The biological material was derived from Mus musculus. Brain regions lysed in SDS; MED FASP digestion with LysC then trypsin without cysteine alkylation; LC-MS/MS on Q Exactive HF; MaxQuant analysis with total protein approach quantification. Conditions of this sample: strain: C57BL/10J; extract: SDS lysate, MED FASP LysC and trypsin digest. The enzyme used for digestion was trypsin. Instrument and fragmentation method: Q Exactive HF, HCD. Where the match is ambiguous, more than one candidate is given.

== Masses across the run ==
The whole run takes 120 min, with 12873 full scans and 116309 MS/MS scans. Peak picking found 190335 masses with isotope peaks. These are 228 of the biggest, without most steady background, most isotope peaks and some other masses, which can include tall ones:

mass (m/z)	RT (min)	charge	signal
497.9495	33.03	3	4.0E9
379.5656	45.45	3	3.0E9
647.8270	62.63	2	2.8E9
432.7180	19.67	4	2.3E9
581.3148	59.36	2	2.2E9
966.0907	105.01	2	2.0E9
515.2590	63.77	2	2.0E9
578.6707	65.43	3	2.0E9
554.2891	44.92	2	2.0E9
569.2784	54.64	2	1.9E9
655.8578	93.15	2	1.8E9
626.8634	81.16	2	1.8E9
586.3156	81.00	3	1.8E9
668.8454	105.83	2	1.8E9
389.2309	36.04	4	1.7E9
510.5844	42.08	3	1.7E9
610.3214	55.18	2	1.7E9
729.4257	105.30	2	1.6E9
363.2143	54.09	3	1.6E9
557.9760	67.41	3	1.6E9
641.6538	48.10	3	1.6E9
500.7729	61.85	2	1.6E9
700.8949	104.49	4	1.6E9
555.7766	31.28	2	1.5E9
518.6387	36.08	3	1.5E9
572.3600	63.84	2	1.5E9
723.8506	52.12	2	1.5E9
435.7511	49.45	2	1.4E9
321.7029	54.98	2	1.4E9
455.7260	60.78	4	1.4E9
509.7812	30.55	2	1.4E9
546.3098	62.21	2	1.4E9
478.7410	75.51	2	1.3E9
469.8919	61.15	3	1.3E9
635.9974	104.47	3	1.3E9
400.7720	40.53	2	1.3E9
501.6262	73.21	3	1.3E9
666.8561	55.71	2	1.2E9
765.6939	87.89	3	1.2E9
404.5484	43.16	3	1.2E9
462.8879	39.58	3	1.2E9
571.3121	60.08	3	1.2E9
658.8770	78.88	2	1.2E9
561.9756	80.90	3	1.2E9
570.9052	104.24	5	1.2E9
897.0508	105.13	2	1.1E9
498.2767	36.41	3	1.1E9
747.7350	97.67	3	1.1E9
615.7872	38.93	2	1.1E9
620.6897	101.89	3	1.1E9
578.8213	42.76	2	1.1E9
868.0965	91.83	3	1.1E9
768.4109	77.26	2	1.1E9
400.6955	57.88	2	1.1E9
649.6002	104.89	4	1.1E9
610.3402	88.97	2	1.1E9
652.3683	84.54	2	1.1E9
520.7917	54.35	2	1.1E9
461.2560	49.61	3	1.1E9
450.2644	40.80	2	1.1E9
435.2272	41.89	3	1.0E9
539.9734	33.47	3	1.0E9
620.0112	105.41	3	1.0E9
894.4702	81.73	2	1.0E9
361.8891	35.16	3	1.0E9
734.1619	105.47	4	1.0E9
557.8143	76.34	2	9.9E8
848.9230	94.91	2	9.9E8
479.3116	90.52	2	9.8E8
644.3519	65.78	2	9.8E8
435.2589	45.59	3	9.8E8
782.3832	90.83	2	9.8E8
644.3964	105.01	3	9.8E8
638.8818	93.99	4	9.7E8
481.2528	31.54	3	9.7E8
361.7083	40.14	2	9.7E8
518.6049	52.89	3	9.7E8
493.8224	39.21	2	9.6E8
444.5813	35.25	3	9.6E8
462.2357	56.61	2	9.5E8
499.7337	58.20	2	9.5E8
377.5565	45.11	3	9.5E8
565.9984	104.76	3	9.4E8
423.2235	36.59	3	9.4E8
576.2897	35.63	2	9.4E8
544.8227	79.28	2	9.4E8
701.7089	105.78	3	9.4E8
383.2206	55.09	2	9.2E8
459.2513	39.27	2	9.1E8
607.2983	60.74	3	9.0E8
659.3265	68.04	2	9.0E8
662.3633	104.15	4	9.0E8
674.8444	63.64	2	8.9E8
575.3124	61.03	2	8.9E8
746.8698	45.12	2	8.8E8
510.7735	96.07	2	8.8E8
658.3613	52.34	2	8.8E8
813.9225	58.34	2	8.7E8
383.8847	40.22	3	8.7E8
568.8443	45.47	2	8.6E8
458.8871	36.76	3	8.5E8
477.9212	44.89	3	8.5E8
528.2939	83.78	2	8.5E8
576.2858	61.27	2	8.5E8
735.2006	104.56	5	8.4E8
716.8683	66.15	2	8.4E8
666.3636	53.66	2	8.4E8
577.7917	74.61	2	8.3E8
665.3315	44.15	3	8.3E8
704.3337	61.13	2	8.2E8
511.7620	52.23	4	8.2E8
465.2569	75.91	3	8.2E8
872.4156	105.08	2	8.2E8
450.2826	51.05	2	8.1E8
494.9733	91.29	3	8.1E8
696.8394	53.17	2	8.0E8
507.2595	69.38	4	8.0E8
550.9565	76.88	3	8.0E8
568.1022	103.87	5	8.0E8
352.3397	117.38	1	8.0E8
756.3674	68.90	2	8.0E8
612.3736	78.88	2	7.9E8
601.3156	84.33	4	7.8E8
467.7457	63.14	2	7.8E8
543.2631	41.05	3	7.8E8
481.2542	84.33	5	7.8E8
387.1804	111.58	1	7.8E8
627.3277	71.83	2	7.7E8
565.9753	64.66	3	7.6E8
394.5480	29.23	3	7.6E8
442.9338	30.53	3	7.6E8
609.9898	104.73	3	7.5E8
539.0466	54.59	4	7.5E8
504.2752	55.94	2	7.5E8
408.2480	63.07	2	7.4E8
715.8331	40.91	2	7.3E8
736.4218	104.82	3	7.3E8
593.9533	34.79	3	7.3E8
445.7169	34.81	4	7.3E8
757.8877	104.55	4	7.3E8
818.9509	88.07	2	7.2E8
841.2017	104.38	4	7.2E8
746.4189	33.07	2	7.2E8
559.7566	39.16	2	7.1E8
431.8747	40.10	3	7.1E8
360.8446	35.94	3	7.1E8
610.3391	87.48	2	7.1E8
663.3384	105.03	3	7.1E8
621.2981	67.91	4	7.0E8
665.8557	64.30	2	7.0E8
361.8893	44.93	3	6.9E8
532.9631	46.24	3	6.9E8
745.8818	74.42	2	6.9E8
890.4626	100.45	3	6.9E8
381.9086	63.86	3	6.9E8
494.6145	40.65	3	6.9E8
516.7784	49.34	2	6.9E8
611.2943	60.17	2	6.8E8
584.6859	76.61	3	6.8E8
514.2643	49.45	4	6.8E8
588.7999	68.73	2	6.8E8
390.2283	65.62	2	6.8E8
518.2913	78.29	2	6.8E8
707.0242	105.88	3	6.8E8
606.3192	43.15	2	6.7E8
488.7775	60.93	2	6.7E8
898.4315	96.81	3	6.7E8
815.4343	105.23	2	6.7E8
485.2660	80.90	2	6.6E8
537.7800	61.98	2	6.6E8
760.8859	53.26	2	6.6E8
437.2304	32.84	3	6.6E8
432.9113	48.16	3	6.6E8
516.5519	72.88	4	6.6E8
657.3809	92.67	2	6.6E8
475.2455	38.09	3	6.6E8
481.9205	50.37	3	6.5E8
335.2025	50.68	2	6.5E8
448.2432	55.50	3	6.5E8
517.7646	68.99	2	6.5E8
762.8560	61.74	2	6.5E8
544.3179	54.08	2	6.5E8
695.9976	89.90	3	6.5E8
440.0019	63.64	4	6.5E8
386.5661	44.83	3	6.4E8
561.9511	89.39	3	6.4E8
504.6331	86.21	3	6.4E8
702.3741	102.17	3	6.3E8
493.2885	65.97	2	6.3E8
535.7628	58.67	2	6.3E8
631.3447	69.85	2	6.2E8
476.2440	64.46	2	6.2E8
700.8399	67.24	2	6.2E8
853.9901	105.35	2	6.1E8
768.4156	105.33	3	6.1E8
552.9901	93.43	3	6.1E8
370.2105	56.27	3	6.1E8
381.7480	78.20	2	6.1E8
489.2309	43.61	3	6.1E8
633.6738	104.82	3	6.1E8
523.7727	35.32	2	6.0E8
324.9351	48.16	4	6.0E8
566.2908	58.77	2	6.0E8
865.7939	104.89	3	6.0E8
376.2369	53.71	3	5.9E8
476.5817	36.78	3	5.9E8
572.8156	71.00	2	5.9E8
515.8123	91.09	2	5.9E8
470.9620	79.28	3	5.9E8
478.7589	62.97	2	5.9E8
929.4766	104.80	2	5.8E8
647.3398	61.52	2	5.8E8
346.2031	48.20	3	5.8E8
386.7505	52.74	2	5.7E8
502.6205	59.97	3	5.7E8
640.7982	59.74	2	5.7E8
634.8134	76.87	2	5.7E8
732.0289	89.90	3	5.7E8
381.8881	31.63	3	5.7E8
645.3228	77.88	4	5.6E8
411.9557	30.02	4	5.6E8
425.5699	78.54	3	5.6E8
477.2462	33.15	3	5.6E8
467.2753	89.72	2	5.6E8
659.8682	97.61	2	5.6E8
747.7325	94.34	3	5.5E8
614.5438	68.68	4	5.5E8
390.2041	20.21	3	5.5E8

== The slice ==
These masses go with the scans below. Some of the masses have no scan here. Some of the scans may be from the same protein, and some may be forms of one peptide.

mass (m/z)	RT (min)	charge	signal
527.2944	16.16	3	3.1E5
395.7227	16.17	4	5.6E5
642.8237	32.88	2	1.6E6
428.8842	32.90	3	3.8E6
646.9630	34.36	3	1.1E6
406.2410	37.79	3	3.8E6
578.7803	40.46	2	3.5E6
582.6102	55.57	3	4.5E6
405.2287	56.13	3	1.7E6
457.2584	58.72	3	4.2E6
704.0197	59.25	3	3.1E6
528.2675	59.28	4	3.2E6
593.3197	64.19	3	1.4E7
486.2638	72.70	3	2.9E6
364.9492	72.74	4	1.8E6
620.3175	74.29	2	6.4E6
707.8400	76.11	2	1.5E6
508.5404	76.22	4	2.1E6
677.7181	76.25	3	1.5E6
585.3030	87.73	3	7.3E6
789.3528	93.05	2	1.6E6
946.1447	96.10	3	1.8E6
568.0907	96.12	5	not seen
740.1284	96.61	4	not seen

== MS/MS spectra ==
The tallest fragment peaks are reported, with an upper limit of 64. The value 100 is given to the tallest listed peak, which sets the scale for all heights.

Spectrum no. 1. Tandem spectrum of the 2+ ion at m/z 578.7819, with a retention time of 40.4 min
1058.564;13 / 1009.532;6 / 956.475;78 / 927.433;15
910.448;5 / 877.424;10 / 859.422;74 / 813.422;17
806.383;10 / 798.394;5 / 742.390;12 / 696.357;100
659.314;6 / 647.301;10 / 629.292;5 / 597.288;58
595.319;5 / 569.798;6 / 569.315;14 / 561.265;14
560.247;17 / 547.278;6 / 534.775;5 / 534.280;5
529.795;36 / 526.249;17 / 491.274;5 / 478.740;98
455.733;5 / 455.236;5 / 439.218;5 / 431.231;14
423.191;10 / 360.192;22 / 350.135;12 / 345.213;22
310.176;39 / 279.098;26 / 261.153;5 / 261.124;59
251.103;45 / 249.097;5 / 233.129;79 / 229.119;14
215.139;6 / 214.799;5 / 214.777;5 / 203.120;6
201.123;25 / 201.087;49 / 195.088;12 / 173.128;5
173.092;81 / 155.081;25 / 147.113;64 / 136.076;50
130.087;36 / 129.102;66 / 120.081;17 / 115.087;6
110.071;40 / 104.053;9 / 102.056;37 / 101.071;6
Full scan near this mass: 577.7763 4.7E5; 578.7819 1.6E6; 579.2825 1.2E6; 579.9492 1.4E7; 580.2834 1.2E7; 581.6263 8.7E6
Annotation: imm. E (102.056); y1-18 (129.102); y1-17 (130.087); imm. Y (136.076); y1 (147.113); a2 (173.092); b2 (201.087); int PY-28 (233.129); int PY (261.124); y2 (310.176); int PYV (360.192); int PYVA (431.231); y3 (439.218); y8(2+) (478.740); y4 (526.249); y5 (597.288); int PYVASE (647.301); y6 (696.357); y7 (859.422); y8 (956.475)
Interpretation: AEPYVASEYK (99%)
Source protein: Dedicator of cytokinesis protein 9 (Dock9, Q8BIK4)

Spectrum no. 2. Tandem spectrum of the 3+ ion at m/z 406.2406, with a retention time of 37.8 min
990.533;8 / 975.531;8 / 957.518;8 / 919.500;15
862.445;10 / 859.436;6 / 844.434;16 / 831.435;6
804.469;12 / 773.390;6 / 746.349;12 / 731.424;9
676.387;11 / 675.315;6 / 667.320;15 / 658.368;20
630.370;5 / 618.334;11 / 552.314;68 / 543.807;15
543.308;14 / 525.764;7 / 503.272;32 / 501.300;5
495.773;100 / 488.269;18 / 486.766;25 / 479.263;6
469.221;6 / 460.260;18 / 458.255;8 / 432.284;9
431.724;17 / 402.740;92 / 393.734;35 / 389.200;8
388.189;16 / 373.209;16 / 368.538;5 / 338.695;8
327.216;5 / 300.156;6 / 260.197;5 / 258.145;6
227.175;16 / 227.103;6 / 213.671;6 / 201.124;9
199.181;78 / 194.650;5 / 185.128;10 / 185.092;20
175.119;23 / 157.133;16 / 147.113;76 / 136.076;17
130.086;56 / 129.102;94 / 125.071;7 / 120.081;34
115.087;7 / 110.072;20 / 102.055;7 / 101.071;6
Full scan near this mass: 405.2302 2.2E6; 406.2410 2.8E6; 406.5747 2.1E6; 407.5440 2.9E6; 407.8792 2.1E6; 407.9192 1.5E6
Annotation: imm. E (102.055); imm. F (120.081); y1-18 (129.102); y1-17 (130.086); y1 (147.113); int LA-28 (157.133); int LA (185.128); a2 (199.181); int PE (227.103); b2 (227.175); y2-18 (258.145); int LAD (300.156); y3 (373.209); y6-18(2+) (393.734); y6(2+) (402.740); y8-18(2+) (486.766); y8(2+) (495.773); y4 (501.300); y9-18(2+) (543.308); y9-18(2+) M+1 (543.807); y9(2+) (552.314); y6 (804.469); y7 (919.500); y8 (990.533)
Interpretation: LLADFRKPEK (99%)
Source protein: Dedicator of cytokinesis protein 9 (Dock9, Q8BIK4)

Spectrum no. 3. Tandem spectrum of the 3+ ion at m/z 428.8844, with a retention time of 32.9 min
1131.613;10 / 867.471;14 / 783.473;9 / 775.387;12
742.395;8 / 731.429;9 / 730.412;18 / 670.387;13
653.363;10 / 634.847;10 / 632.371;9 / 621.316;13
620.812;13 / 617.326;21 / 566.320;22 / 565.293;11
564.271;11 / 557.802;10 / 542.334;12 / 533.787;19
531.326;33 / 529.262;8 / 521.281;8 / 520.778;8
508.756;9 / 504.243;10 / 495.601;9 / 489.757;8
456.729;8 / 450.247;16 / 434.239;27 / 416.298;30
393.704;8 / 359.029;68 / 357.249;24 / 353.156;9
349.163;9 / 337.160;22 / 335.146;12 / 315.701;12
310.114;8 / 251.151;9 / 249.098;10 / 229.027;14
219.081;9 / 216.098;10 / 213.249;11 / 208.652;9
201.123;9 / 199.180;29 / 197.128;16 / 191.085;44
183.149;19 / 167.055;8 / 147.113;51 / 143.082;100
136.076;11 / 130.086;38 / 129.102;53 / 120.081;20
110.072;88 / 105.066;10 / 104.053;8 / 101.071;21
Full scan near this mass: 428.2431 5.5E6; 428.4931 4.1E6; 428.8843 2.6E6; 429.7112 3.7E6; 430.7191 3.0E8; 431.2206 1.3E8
Annotation: imm. Q (101.071); imm. M (104.053); imm. H (110.072); y1-18 (129.102); y1-17 (130.086); y1 (147.113); a2 (191.085); b2 (219.081); y7(2+) (434.239); int AQHL (450.247); y8-17(2+) (489.757); y4 (504.243); y9(2+) (533.787); y5 (617.326); y6 (730.412); y7 (867.471)
Interpretation: SMAQHLIENNK (99%)
Source protein: Dedicator of cytokinesis protein 9 (Dock9, Q8BIK4)
Probably co-isolated: ILSQHPNHLQGQPIK [z=4] - y3 (357.249); y5 (542.334); y6 (670.387); y7 (783.473)

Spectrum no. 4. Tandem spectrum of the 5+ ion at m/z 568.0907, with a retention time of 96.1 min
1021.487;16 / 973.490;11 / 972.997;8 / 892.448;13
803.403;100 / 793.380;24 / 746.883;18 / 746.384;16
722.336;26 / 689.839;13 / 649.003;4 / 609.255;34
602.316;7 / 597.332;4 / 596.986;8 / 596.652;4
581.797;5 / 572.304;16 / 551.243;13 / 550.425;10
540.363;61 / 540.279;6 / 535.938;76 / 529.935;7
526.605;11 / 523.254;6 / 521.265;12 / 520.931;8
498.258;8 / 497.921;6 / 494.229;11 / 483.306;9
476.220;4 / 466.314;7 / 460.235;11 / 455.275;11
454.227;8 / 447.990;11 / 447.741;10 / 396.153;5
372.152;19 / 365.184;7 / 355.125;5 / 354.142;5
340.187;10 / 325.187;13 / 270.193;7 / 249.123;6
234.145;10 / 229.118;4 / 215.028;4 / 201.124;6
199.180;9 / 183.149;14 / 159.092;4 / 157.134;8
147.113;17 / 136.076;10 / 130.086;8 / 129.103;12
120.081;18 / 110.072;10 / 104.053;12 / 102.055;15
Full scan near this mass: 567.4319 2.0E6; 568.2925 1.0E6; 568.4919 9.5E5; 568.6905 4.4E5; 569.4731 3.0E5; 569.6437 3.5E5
Annotation: imm. E (102.055); imm. M (104.053); imm. H (110.072); y1-18 (129.103); y1-17 (130.086); imm. Y (136.076); y1 (147.113); int DL-28 (201.124); int DL (229.118); y2 (234.145); b2 (270.193); int LNP (325.187); int PIE (340.187); int HTD (354.142); y3 (365.184); int NPIE (454.227); b11(3+) (460.235); b4 (466.314); y4-18 (476.220); y4 (494.229); b12(3+) (497.921); b12(3+) M+1 (498.258); b13(3+) (535.938); b9(2+) (581.797); y5 (609.255); b16(3+) (649.003); b11(2+) (689.839); y6 (722.336); b12(2+) (746.384); b12(2+) M+1 (746.883); y7 (793.380); b13(2+) (803.403); y8 (892.448); b16(2+) (972.997); y9 (1021.487)
Interpretation: RIPVMYQHHTDLNPIEVAIDEMSK (99%)
Source protein: Dedicator of cytokinesis protein 9 (Dock9, Q8BIK4)

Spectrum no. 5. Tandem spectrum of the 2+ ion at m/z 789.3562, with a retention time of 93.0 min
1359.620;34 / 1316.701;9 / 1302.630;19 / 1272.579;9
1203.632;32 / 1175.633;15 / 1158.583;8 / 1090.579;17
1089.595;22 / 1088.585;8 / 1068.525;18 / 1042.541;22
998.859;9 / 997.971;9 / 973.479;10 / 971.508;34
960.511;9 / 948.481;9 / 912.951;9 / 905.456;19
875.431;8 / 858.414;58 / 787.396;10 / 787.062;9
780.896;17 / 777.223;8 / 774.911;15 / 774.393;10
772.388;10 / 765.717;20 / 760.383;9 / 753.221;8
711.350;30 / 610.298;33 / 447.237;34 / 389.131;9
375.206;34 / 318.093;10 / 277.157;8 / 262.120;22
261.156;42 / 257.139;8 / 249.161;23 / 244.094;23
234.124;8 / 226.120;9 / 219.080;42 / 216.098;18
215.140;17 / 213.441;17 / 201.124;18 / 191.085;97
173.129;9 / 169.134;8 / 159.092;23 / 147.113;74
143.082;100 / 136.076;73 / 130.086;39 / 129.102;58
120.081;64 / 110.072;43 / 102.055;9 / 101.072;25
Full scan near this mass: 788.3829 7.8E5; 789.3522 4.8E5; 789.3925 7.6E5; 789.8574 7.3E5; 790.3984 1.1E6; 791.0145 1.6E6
Annotation: imm. F (120.081); y1-18 (129.102); y1-17 (130.086); imm. Y (136.076); y1 (147.113); imm. W (159.092); a2 (191.085); b2 (219.080); y2 (261.156); int SDD (318.093); int SDDA (389.131); y3 (447.237); y4 (610.298); y5 (711.350); y6 (858.414); y7 (971.508); y8 (1042.541); y10 (1272.579); y11 (1359.620)
Interpretation: SMSDDALFTYWNK (99%)
Source protein: Dedicator of cytokinesis protein 9 (Dock9, Q8BIK4)

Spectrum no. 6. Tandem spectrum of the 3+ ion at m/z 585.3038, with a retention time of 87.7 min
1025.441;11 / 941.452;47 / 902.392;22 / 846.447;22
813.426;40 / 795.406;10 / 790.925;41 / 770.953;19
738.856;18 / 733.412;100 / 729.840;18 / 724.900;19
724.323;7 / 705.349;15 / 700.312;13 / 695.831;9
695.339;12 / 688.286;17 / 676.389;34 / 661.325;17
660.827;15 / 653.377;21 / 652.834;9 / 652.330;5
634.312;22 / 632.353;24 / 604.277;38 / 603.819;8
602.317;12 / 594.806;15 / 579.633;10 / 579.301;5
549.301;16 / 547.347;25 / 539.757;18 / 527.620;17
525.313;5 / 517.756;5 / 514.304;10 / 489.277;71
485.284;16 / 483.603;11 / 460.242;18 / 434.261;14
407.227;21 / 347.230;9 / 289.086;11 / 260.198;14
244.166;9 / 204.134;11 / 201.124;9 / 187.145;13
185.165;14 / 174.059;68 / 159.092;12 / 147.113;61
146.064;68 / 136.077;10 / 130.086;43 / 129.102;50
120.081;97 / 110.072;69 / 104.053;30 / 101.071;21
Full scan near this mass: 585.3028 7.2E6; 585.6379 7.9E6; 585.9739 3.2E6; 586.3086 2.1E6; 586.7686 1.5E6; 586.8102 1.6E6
Annotation: imm. Q (101.071); imm. M (104.053); imm. H (110.072); y1-18 (129.102); y1-17 (130.086); a1 (146.064); y1 (147.113); b1 (174.059); int IS (201.124); y2 (260.198); b2 (289.086); y3 (347.230); y7(2+) (407.227); y4 (434.261); y13(3+) (489.277); int PSRAI (525.313); y14(3+) (527.620); b9(2+) (539.757); y5 (547.347); prec-18(3+) (579.301); prec-17(3+) (579.633); b10(2+) (604.277); int PSRAIQ (653.377); b11(2+) (660.827); b11(2+) M+1 (661.325); y6 (676.389); b12-18(2+) (695.339); b12-17(2+) (695.831); b6 (700.312); y13-17(2+) (724.900); y13(2+) (733.412); b13-18(2+) (738.856); y14(2+) (790.925); b8 (941.452)
Interpretation: (ac)-MDPSRAIQHEISSLK (99%)
Source protein: Isoform PLEC-1E,2A of Plectin (Plec, Q9QXS1-11)

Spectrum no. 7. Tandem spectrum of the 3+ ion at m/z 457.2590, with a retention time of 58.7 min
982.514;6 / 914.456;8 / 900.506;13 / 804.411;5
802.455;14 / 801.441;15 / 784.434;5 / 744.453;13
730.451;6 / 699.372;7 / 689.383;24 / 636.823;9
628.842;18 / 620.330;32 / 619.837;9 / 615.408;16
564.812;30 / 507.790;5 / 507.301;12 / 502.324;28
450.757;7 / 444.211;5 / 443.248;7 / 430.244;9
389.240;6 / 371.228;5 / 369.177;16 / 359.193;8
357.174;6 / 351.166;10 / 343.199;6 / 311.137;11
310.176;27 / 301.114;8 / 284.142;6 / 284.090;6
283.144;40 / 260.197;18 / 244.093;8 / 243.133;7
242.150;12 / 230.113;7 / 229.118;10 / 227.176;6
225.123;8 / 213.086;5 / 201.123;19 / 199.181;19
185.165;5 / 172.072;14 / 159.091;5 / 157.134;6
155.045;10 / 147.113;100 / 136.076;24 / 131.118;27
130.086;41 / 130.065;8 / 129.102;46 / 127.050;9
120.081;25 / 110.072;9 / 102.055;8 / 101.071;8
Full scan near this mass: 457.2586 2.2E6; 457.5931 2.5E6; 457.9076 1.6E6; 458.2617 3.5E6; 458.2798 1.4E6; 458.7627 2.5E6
Annotation: imm. Q (101.071); y1-18 (129.102); y1-17 (130.086); y1 (147.113); imm. W (159.091); b2-17 (225.123); b2 (242.150); b3 (357.174); y3 (430.244); y7(2+) (450.757); y8(2+) (507.301); y9(2+) (564.812); y10-18(2+) (619.837); y10-17(2+) (620.330); y10(2+) (628.842); y6 (801.441); y7 (900.506)
Interpretation: LQDLVNRTPWK (99%)
Source protein: Retinoblastoma-binding protein 5 (Rbbp5, Q8BX09)

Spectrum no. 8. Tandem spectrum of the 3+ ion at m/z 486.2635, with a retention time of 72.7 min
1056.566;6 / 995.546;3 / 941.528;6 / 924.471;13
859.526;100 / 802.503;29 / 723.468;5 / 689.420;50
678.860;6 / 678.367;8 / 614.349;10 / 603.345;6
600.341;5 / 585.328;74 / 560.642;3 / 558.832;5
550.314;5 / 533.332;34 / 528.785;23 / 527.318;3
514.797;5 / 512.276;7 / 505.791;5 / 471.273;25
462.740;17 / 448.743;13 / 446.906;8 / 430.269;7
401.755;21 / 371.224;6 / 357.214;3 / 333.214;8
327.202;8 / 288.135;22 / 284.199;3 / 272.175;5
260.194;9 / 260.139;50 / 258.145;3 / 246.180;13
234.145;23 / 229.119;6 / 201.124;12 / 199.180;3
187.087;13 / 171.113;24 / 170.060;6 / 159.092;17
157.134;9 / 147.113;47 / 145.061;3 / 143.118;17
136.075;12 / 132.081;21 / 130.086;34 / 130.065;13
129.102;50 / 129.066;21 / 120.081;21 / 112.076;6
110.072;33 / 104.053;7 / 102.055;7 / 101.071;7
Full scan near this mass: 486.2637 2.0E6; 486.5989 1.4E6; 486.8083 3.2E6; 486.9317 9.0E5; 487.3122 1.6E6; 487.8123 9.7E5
Annotation: imm. M (104.053); imm. H (110.072); y1-18 (129.102); y1-17 (130.086); y1 (147.113); imm. W (159.092); y2 (246.180); a2 (260.139); b2 (288.135); y8(2+) (471.273); y9(2+) (528.785); y10(2+) (585.328); y11(2+) (678.367); y6 (723.468); y8 (941.528); y9 (1056.566)
Interpretation: TWLDSMARIHVK (99%)
Source protein: Dedicator of cytokinesis protein 9 (Dock9, Q8BIK4)

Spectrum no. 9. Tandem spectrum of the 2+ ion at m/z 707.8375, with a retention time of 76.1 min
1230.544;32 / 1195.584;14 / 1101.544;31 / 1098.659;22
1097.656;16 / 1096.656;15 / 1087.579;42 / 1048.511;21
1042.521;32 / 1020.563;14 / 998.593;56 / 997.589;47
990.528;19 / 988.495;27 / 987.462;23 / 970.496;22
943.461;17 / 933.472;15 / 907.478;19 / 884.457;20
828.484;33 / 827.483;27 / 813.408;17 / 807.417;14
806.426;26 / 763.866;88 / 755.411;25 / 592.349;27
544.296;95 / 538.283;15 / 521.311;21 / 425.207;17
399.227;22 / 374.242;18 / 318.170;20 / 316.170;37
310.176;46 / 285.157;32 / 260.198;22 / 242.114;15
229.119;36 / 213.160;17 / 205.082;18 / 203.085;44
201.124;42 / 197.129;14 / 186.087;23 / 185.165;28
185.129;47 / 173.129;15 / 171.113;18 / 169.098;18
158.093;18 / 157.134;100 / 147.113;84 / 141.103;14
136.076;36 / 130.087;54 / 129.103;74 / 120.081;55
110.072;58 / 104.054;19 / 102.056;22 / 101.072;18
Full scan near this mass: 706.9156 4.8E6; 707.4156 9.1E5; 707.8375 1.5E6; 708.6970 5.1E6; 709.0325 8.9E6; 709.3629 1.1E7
Annotation: imm. E (102.056); imm. F (120.081); y1-18 (129.103); y1-17 (130.087); imm. Y (136.076); y1 (147.113); a2 (157.134); b2 (185.129); y2 (260.198); y3 (374.242); y4 (521.311); y5 (592.349); y6 (755.411); y7 (884.457); y8 (987.462); y10 (1230.544)
Interpretation: AIENCEYAFNLK (99%)
Source protein: Mothers against decapentaplegic homolog 2 (Smad2, Q62432)

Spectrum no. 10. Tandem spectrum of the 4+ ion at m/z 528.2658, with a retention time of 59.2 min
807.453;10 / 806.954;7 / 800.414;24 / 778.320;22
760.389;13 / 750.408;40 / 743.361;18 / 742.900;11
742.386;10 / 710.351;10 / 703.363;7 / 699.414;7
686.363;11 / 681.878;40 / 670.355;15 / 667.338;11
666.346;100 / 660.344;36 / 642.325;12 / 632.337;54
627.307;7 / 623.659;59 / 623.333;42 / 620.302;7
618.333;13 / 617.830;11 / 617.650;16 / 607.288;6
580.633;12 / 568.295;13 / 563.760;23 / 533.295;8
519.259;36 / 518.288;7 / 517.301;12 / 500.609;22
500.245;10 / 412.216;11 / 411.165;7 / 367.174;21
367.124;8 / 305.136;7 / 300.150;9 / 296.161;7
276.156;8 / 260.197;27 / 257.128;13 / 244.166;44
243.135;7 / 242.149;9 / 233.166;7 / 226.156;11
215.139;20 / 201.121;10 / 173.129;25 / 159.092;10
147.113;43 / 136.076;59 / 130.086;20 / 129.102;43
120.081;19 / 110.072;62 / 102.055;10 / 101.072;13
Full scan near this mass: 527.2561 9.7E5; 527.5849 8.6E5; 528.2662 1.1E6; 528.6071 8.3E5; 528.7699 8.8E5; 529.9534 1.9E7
Annotation: imm. Q (101.072); imm. H (110.072); y1-18 (129.102); y1-17 (130.086); imm. Y (136.076); y1 (147.113); y2-18 (226.156); y2 (244.166); b3 (367.174); y10(2+) (642.325); y12(2+) (742.386)
Interpretation: HTQPYTVYSNHLYVYPK (90%)
Source protein: Dedicator of cytokinesis protein 9 (Dock9, Q8BIK4)

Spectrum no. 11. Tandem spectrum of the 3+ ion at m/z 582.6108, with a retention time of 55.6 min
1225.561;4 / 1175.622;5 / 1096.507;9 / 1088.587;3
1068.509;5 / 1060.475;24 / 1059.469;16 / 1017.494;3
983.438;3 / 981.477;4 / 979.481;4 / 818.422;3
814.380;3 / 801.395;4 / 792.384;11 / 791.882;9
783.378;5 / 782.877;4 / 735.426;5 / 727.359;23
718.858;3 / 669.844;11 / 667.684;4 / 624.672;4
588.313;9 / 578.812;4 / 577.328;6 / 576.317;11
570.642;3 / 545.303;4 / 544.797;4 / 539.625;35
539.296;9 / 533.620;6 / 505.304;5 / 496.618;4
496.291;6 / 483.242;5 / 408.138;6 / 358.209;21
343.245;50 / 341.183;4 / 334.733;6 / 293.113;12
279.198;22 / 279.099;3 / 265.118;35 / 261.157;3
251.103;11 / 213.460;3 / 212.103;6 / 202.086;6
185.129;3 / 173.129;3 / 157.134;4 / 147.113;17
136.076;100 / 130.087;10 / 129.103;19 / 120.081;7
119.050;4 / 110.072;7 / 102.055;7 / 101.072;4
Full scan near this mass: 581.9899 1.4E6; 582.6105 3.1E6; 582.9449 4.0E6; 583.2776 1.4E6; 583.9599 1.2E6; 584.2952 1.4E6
Annotation: imm. Q (101.072); imm. E (102.055); imm. F (120.081); y1-18 (129.103); y1-17 (130.087); imm. Y (136.076); y1 (147.113); int PN (212.103); int YS (251.103); y2 (261.157); a2 (265.118); int DY (279.099); b2 (293.113); y3-17 (341.183); y3 (358.209); b3 (408.138); y9(2+) (544.797); y9(2+) M+1 (545.303); y10(2+) (588.313); y11(2+) (669.844); y12(2+) (727.359); y13-18(2+) (782.877); y13-18(2+) M+1 (783.378); y13(2+) (791.882); y13(2+) M+1 (792.384); y9 (1088.587); y10 (1175.622)
Interpretation: YEDYSGEFRQLPNK (99%)
Source protein: Dedicator of cytokinesis protein 9 (Dock9, Q8BIK4)

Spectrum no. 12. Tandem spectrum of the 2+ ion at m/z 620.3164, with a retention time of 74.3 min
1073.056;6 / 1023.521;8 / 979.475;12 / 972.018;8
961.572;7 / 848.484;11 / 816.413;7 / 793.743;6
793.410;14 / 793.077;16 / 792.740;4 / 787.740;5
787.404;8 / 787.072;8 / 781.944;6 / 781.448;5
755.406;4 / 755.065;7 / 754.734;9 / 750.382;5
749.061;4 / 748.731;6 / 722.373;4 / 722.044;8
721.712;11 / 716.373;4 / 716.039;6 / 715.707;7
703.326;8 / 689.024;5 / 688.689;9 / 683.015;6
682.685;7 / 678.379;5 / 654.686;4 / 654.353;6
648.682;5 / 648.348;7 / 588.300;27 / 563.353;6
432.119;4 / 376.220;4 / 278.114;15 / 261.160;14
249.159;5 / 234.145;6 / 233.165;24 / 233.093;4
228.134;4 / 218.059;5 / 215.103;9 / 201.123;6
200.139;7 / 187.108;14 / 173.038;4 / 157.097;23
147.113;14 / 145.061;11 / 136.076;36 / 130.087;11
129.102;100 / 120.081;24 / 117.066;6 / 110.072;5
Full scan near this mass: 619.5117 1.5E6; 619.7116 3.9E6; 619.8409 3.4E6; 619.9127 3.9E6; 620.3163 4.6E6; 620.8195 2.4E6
Annotation: imm. F (120.081); y1-18 (129.102); y1-17 (130.087); imm. Y (136.076); y1 (147.113); a2 (233.165); b2 (261.160); y3 (376.220); y5 (588.300); y6 (703.326); y7 (816.413); y8 (979.475)
Interpretation: LFYLDPDTQK (99%)
Source protein: Dedicator of cytokinesis protein 9 (Dock9, Q8BIK4)

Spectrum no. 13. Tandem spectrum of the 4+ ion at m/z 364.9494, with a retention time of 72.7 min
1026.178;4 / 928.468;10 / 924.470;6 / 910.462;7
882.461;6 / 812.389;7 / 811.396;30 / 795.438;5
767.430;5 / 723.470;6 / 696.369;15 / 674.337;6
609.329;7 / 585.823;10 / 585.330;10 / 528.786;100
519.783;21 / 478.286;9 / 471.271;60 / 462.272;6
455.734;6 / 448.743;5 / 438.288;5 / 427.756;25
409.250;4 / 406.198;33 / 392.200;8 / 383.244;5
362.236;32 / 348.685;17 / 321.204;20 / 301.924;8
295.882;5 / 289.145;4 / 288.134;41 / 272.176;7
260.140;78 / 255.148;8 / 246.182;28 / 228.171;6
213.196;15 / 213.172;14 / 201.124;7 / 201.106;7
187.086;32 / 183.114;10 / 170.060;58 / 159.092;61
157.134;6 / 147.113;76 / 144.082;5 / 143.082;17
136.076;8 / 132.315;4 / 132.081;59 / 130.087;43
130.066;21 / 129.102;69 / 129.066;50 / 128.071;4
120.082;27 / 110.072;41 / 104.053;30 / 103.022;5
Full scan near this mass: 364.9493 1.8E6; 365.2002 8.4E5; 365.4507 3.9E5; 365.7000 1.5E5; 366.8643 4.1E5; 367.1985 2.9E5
The same neutral mass as scan 8, in a different charge state and at about the same time. The peaks in common include that scan's b2, y1, y2, y6, y8(2+), y9(2+) and y10(2+).
Annotation: imm. M (104.053); imm. H (110.072); y1-18 (129.102); y1-17 (130.087); y1 (147.113); imm. W (159.092); y2-18 (228.171); y2 (246.182); a2 (260.140); b2 (288.134); y6(2+) (362.236); y3 (383.244); y7(2+) (427.756); y8-18(2+) (462.272); y8(2+) (471.271); y9-18(2+) (519.783); y9(2+) (528.786); y10(2+) (585.330); y6 (723.470)
Interpretation: TWLDSMARIHVK (99%)
Source protein: Dedicator of cytokinesis protein 9 (Dock9, Q8BIK4)

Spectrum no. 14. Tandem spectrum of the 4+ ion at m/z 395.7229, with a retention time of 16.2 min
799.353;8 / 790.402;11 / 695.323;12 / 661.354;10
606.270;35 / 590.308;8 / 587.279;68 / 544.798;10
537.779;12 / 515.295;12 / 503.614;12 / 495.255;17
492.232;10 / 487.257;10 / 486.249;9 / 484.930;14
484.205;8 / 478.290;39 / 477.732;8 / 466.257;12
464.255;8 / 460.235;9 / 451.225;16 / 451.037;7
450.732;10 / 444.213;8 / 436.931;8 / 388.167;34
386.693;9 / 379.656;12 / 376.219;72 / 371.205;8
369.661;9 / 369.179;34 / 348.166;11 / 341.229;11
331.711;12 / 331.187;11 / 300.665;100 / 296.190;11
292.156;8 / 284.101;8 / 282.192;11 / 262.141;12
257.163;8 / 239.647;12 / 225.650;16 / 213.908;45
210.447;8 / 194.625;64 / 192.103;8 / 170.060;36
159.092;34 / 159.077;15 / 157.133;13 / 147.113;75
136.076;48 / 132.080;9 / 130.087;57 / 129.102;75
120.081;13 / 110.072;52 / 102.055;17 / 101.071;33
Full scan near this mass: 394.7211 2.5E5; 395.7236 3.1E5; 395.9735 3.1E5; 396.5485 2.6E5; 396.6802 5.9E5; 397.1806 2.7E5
Annotation: imm. Q (101.071); imm. E (102.055); imm. H (110.072); y1-18 (129.102); y1-17 (130.087); y1 (147.113); a2 (157.133); b4(2+) (239.647); b5(2+) (296.190); y6(2+) (331.187); b6(2+) (331.711); b3 (341.229); y8-18(2+) (450.732); y8-17(2+) (451.225); b4 (478.290); y9-18(2+) (486.249); b9-17(2+) (487.257); y9(2+) (495.255); y13(3+) (503.614); y6 (661.354); y7 (790.402)
Interpretation: AIRHLAQEAREGTK (99%)
Source protein: Inositol 1,4,5-trisphosphate-gated calcium channel ITPR2 (Itpr2, Q9Z329)

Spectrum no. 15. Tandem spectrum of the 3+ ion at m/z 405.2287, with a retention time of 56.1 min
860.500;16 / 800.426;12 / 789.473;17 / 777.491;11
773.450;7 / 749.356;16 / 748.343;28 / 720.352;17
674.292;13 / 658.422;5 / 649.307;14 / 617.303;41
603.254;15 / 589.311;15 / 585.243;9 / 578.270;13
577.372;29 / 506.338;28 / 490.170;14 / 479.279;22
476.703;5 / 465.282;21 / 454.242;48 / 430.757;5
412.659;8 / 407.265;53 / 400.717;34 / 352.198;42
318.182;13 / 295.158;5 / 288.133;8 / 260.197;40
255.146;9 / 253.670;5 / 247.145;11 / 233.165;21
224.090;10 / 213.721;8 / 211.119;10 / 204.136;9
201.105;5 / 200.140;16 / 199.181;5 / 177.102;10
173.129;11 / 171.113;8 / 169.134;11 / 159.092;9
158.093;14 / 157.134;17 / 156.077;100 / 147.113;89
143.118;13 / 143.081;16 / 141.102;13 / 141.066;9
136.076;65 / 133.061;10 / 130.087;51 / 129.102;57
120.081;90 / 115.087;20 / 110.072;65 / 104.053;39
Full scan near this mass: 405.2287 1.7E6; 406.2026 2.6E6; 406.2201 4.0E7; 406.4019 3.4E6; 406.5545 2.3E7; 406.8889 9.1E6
Annotation: imm. H (110.072); imm. F (120.081); y1-18 (129.102); y1-17 (130.087); y1 (147.113); a2 (158.093); y3(2+) (204.136); y4(2+) (253.670); y2 (260.197); int AVF (318.182); y3 (407.265); y4 (506.338); y5 (577.372); y7 (777.491)
Interpretation: NANHSLAVFIK (99%)
Source protein: Dedicator of cytokinesis protein 9 (Dock9, Q8BIK4)

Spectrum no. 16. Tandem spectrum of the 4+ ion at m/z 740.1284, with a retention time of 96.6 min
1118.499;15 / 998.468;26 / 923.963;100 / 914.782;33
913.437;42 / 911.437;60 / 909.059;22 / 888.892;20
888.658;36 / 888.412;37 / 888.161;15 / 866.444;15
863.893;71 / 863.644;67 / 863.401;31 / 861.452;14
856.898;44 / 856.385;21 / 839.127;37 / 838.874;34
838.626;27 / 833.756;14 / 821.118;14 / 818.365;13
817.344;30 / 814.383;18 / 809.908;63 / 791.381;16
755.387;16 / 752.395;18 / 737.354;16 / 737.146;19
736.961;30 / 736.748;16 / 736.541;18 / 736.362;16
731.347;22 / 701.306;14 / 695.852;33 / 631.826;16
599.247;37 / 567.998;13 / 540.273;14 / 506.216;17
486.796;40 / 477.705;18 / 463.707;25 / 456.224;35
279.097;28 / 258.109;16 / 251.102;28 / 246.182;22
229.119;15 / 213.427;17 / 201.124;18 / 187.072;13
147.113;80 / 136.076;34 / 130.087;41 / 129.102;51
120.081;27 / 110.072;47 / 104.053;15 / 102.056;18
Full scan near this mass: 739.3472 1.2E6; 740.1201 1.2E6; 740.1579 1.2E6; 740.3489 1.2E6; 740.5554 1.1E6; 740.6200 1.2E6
Annotation: imm. E (102.056); imm. M (104.053); imm. H (110.072); y1-18 (129.102); y1-17 (130.087); imm. Y (136.076); y1 (147.113); y7(2+) (456.224); b13(3+) (540.273); b10(2+) (631.826); b11(2+) (695.852); y5 (701.306); b12(2+) (752.395); b6 (755.387); b13(2+) (809.908); y6 (814.383); b14(2+) (866.444); y7 (911.437); b15(2+) (923.963); y8 (998.468)
Interpretation: IGRYHQHLQEQLDLDLSPLEYMMK (90%)
Source protein: ATP-binding cassette sub-family F member 2 (Abcf2, Q99LE6)

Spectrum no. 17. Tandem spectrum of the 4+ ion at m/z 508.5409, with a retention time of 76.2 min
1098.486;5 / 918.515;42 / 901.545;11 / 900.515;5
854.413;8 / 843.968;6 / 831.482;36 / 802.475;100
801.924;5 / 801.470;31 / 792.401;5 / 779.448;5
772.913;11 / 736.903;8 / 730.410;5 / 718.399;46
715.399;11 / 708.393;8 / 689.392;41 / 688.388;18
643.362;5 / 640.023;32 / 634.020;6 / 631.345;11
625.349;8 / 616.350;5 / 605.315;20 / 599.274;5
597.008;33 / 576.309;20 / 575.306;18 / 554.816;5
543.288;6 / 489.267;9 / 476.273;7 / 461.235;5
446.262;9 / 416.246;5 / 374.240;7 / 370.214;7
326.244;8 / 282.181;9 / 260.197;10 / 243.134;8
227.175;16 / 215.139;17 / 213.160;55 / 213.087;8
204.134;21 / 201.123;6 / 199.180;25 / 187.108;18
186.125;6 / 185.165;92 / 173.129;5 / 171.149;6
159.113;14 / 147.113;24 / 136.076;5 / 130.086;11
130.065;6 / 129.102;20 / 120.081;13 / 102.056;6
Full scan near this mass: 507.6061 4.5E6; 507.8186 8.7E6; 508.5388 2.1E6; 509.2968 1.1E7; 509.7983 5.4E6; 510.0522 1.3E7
Annotation: imm. E (102.056); y1-18 (129.102); y1-17 (130.086); imm. Y (136.076); y1 (147.113); y3(2+) (159.113); y2-18 (186.125); y2-17 (187.108); y2 (204.134); a2 (215.139); b2 (243.134); y4 (374.240); int RRY (476.273); y5 (489.267); y17(3+) (597.008); y18(3+) (640.023); b13(2+) (715.399)
Interpretation: LELNSGRRYGLIGLN(deam)GIGK (90%)
Source protein: ATP-binding cassette sub-family F member 2 (Abcf2, Q99LE6)

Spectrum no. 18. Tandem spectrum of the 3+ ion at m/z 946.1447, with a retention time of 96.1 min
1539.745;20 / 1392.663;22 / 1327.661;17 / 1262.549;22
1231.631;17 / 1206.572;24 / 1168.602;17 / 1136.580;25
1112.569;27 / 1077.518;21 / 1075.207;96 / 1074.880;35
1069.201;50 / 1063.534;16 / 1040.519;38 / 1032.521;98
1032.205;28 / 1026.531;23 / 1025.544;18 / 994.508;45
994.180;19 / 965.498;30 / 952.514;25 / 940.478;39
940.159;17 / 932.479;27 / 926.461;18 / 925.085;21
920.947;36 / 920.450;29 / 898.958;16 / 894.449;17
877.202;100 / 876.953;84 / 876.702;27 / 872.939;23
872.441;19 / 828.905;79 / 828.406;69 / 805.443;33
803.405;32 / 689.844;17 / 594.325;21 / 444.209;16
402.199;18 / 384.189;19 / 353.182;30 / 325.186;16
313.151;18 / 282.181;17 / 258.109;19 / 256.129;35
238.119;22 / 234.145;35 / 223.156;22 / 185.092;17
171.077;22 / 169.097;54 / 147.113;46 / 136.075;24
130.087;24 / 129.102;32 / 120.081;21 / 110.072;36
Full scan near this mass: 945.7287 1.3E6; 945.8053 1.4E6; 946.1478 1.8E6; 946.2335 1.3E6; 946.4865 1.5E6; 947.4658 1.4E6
Same neutral mass as scan 4, in a different charge state and at about the same time. Shared peaks include scan 4's b11(2+), b13(2+), y1 and y2.
Annotation: imm. H (110.072); y1-18 (129.102); y1-17 (130.087); imm. Y (136.075); y1 (147.113); y2 (234.145); b11(2+) (689.844); b13(2+) (803.405); y15-18(2+) (828.905); prec-18(3+) (940.159); prec-17(3+) (940.478); b8 (1025.544); y11 (1231.631); y12-18 (1327.661)
Interpretation: RIPVMYQHHTDLNPIEVAIDEMSK (60%)
Source protein: Dedicator of cytokinesis protein 9 (Dock9, Q8BIK4), if the peptide is right

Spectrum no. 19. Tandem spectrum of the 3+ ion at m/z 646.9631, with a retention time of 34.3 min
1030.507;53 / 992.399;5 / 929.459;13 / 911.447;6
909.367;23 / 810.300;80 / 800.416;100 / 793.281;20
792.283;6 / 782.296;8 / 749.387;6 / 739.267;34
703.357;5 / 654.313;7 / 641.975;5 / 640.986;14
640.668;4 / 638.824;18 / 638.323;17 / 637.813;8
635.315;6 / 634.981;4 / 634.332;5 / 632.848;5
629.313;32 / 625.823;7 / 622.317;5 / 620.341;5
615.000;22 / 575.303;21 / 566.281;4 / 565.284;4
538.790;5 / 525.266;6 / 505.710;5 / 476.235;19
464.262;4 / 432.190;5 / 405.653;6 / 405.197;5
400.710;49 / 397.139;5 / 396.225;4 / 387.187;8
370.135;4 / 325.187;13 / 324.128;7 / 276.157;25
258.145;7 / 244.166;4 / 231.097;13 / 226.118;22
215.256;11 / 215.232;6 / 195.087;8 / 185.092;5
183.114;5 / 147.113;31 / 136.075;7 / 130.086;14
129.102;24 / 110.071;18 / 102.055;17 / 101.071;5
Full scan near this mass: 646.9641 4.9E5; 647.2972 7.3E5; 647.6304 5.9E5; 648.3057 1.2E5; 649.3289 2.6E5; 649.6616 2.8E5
Annotation: imm. Q (101.071); imm. E (102.055); imm. H (110.071); y1-18 (129.102); y1-17 (130.086); y1 (147.113); b2 (195.087); int PQ (226.118); int TE (231.097); y2-18 (258.145); y2 (276.157); b3 (324.128); int PQV (325.187); b7(2+) (370.135); y3-18 (387.187); int PQVA (396.225); b8-17(2+) (397.139); y7(2+) (400.710); y3 (405.197); b8(2+) (405.653); y4 (476.235); b10(2+) (505.710); int PQVAE (525.266); y10(2+) (565.284); y5 (575.303); int PQVAEE (654.313); y6 (703.357); b7 (739.267); b8-18 (792.283); b8-17 (793.281); y7 (800.416); b8 (810.300); b9 (909.367); y8-18 (911.447); y8 (929.459); b10-18 (992.399); y9 (1030.507)
Interpretation: GHEENGDAVTEPQVAEEK (99%)
Source protein: ATP-binding cassette sub-family F member 2 (Abcf2, Q99LE6)

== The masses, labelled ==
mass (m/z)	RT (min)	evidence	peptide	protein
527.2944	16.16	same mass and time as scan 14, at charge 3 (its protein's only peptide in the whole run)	AIRHLAQEAREGTK	Itpr2 (rests on one peptide)
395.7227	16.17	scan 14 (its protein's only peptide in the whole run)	AIRHLAQEAREGTK	Itpr2 (rests on one peptide)
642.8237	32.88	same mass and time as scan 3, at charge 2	SMAQHLIENNK	Dock9
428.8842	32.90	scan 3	SMAQHLIENNK	Dock9
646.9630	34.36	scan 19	GHEENGDAVTEPQVAEEK	Abcf2
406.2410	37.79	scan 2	LLADFRKPEK	Dock9
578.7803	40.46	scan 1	AEPYVASEYK	Dock9
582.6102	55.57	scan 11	YEDYSGEFRQLPNK	Dock9
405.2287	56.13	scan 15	NANHSLAVFIK	Dock9
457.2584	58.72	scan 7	LQDLVNRTPWK	Rbbp5
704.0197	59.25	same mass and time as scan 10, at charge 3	HTQPYTVYSNHLYVYPK	Dock9
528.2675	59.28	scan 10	HTQPYTVYSNHLYVYPK	Dock9
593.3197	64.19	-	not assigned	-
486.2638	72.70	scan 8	TWLDSMARIHVK	Dock9
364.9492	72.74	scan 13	TWLDSMARIHVK	Dock9
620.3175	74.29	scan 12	LFYLDPDTQK	Dock9
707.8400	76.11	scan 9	AIENCEYAFNLK	Smad2
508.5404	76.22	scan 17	LELNSGRRYGLIGLN(deam)GIGK	Abcf2
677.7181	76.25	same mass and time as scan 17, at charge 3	LELNSGRRYGLIGLN(deam)GIGK	Abcf2
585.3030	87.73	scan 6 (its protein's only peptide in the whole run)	(ac)-MDPSRAIQHEISSLK	Plec (rests on one peptide)
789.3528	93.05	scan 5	SMSDDALFTYWNK	Dock9
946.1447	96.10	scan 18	RIPVMYQHHTDLNPIEVAIDEMSK (uncertain)	Dock9, if the peptide is right
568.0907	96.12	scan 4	RIPVMYQHHTDLNPIEVAIDEMSK	Dock9
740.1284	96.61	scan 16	IGRYHQHLQEQLDLDLSPLEYMMK	Abcf2

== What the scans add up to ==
- Scans 1, 2, 3, 4, 5, 8, 10, 11, 12, 13 and 15: 10 peptides of Dedicator of cytokinesis protein 9 (Dock9, Q8BIK4). These scans cover residues 139-152, 349-358, 574-583, 641-657, 930-939, 979-989, 1030-1040, 1322-1334, 1625-1636 and 1920-1943 of its 2055 residues. Scan 18 may belong here too.
- Scans 16, 17 and 19: 3 peptides of ATP-binding cassette sub-family F member 2 (Abcf2, Q99LE6). These scans cover residues 26-43, 111-129 and 467-490 of its 628 residues.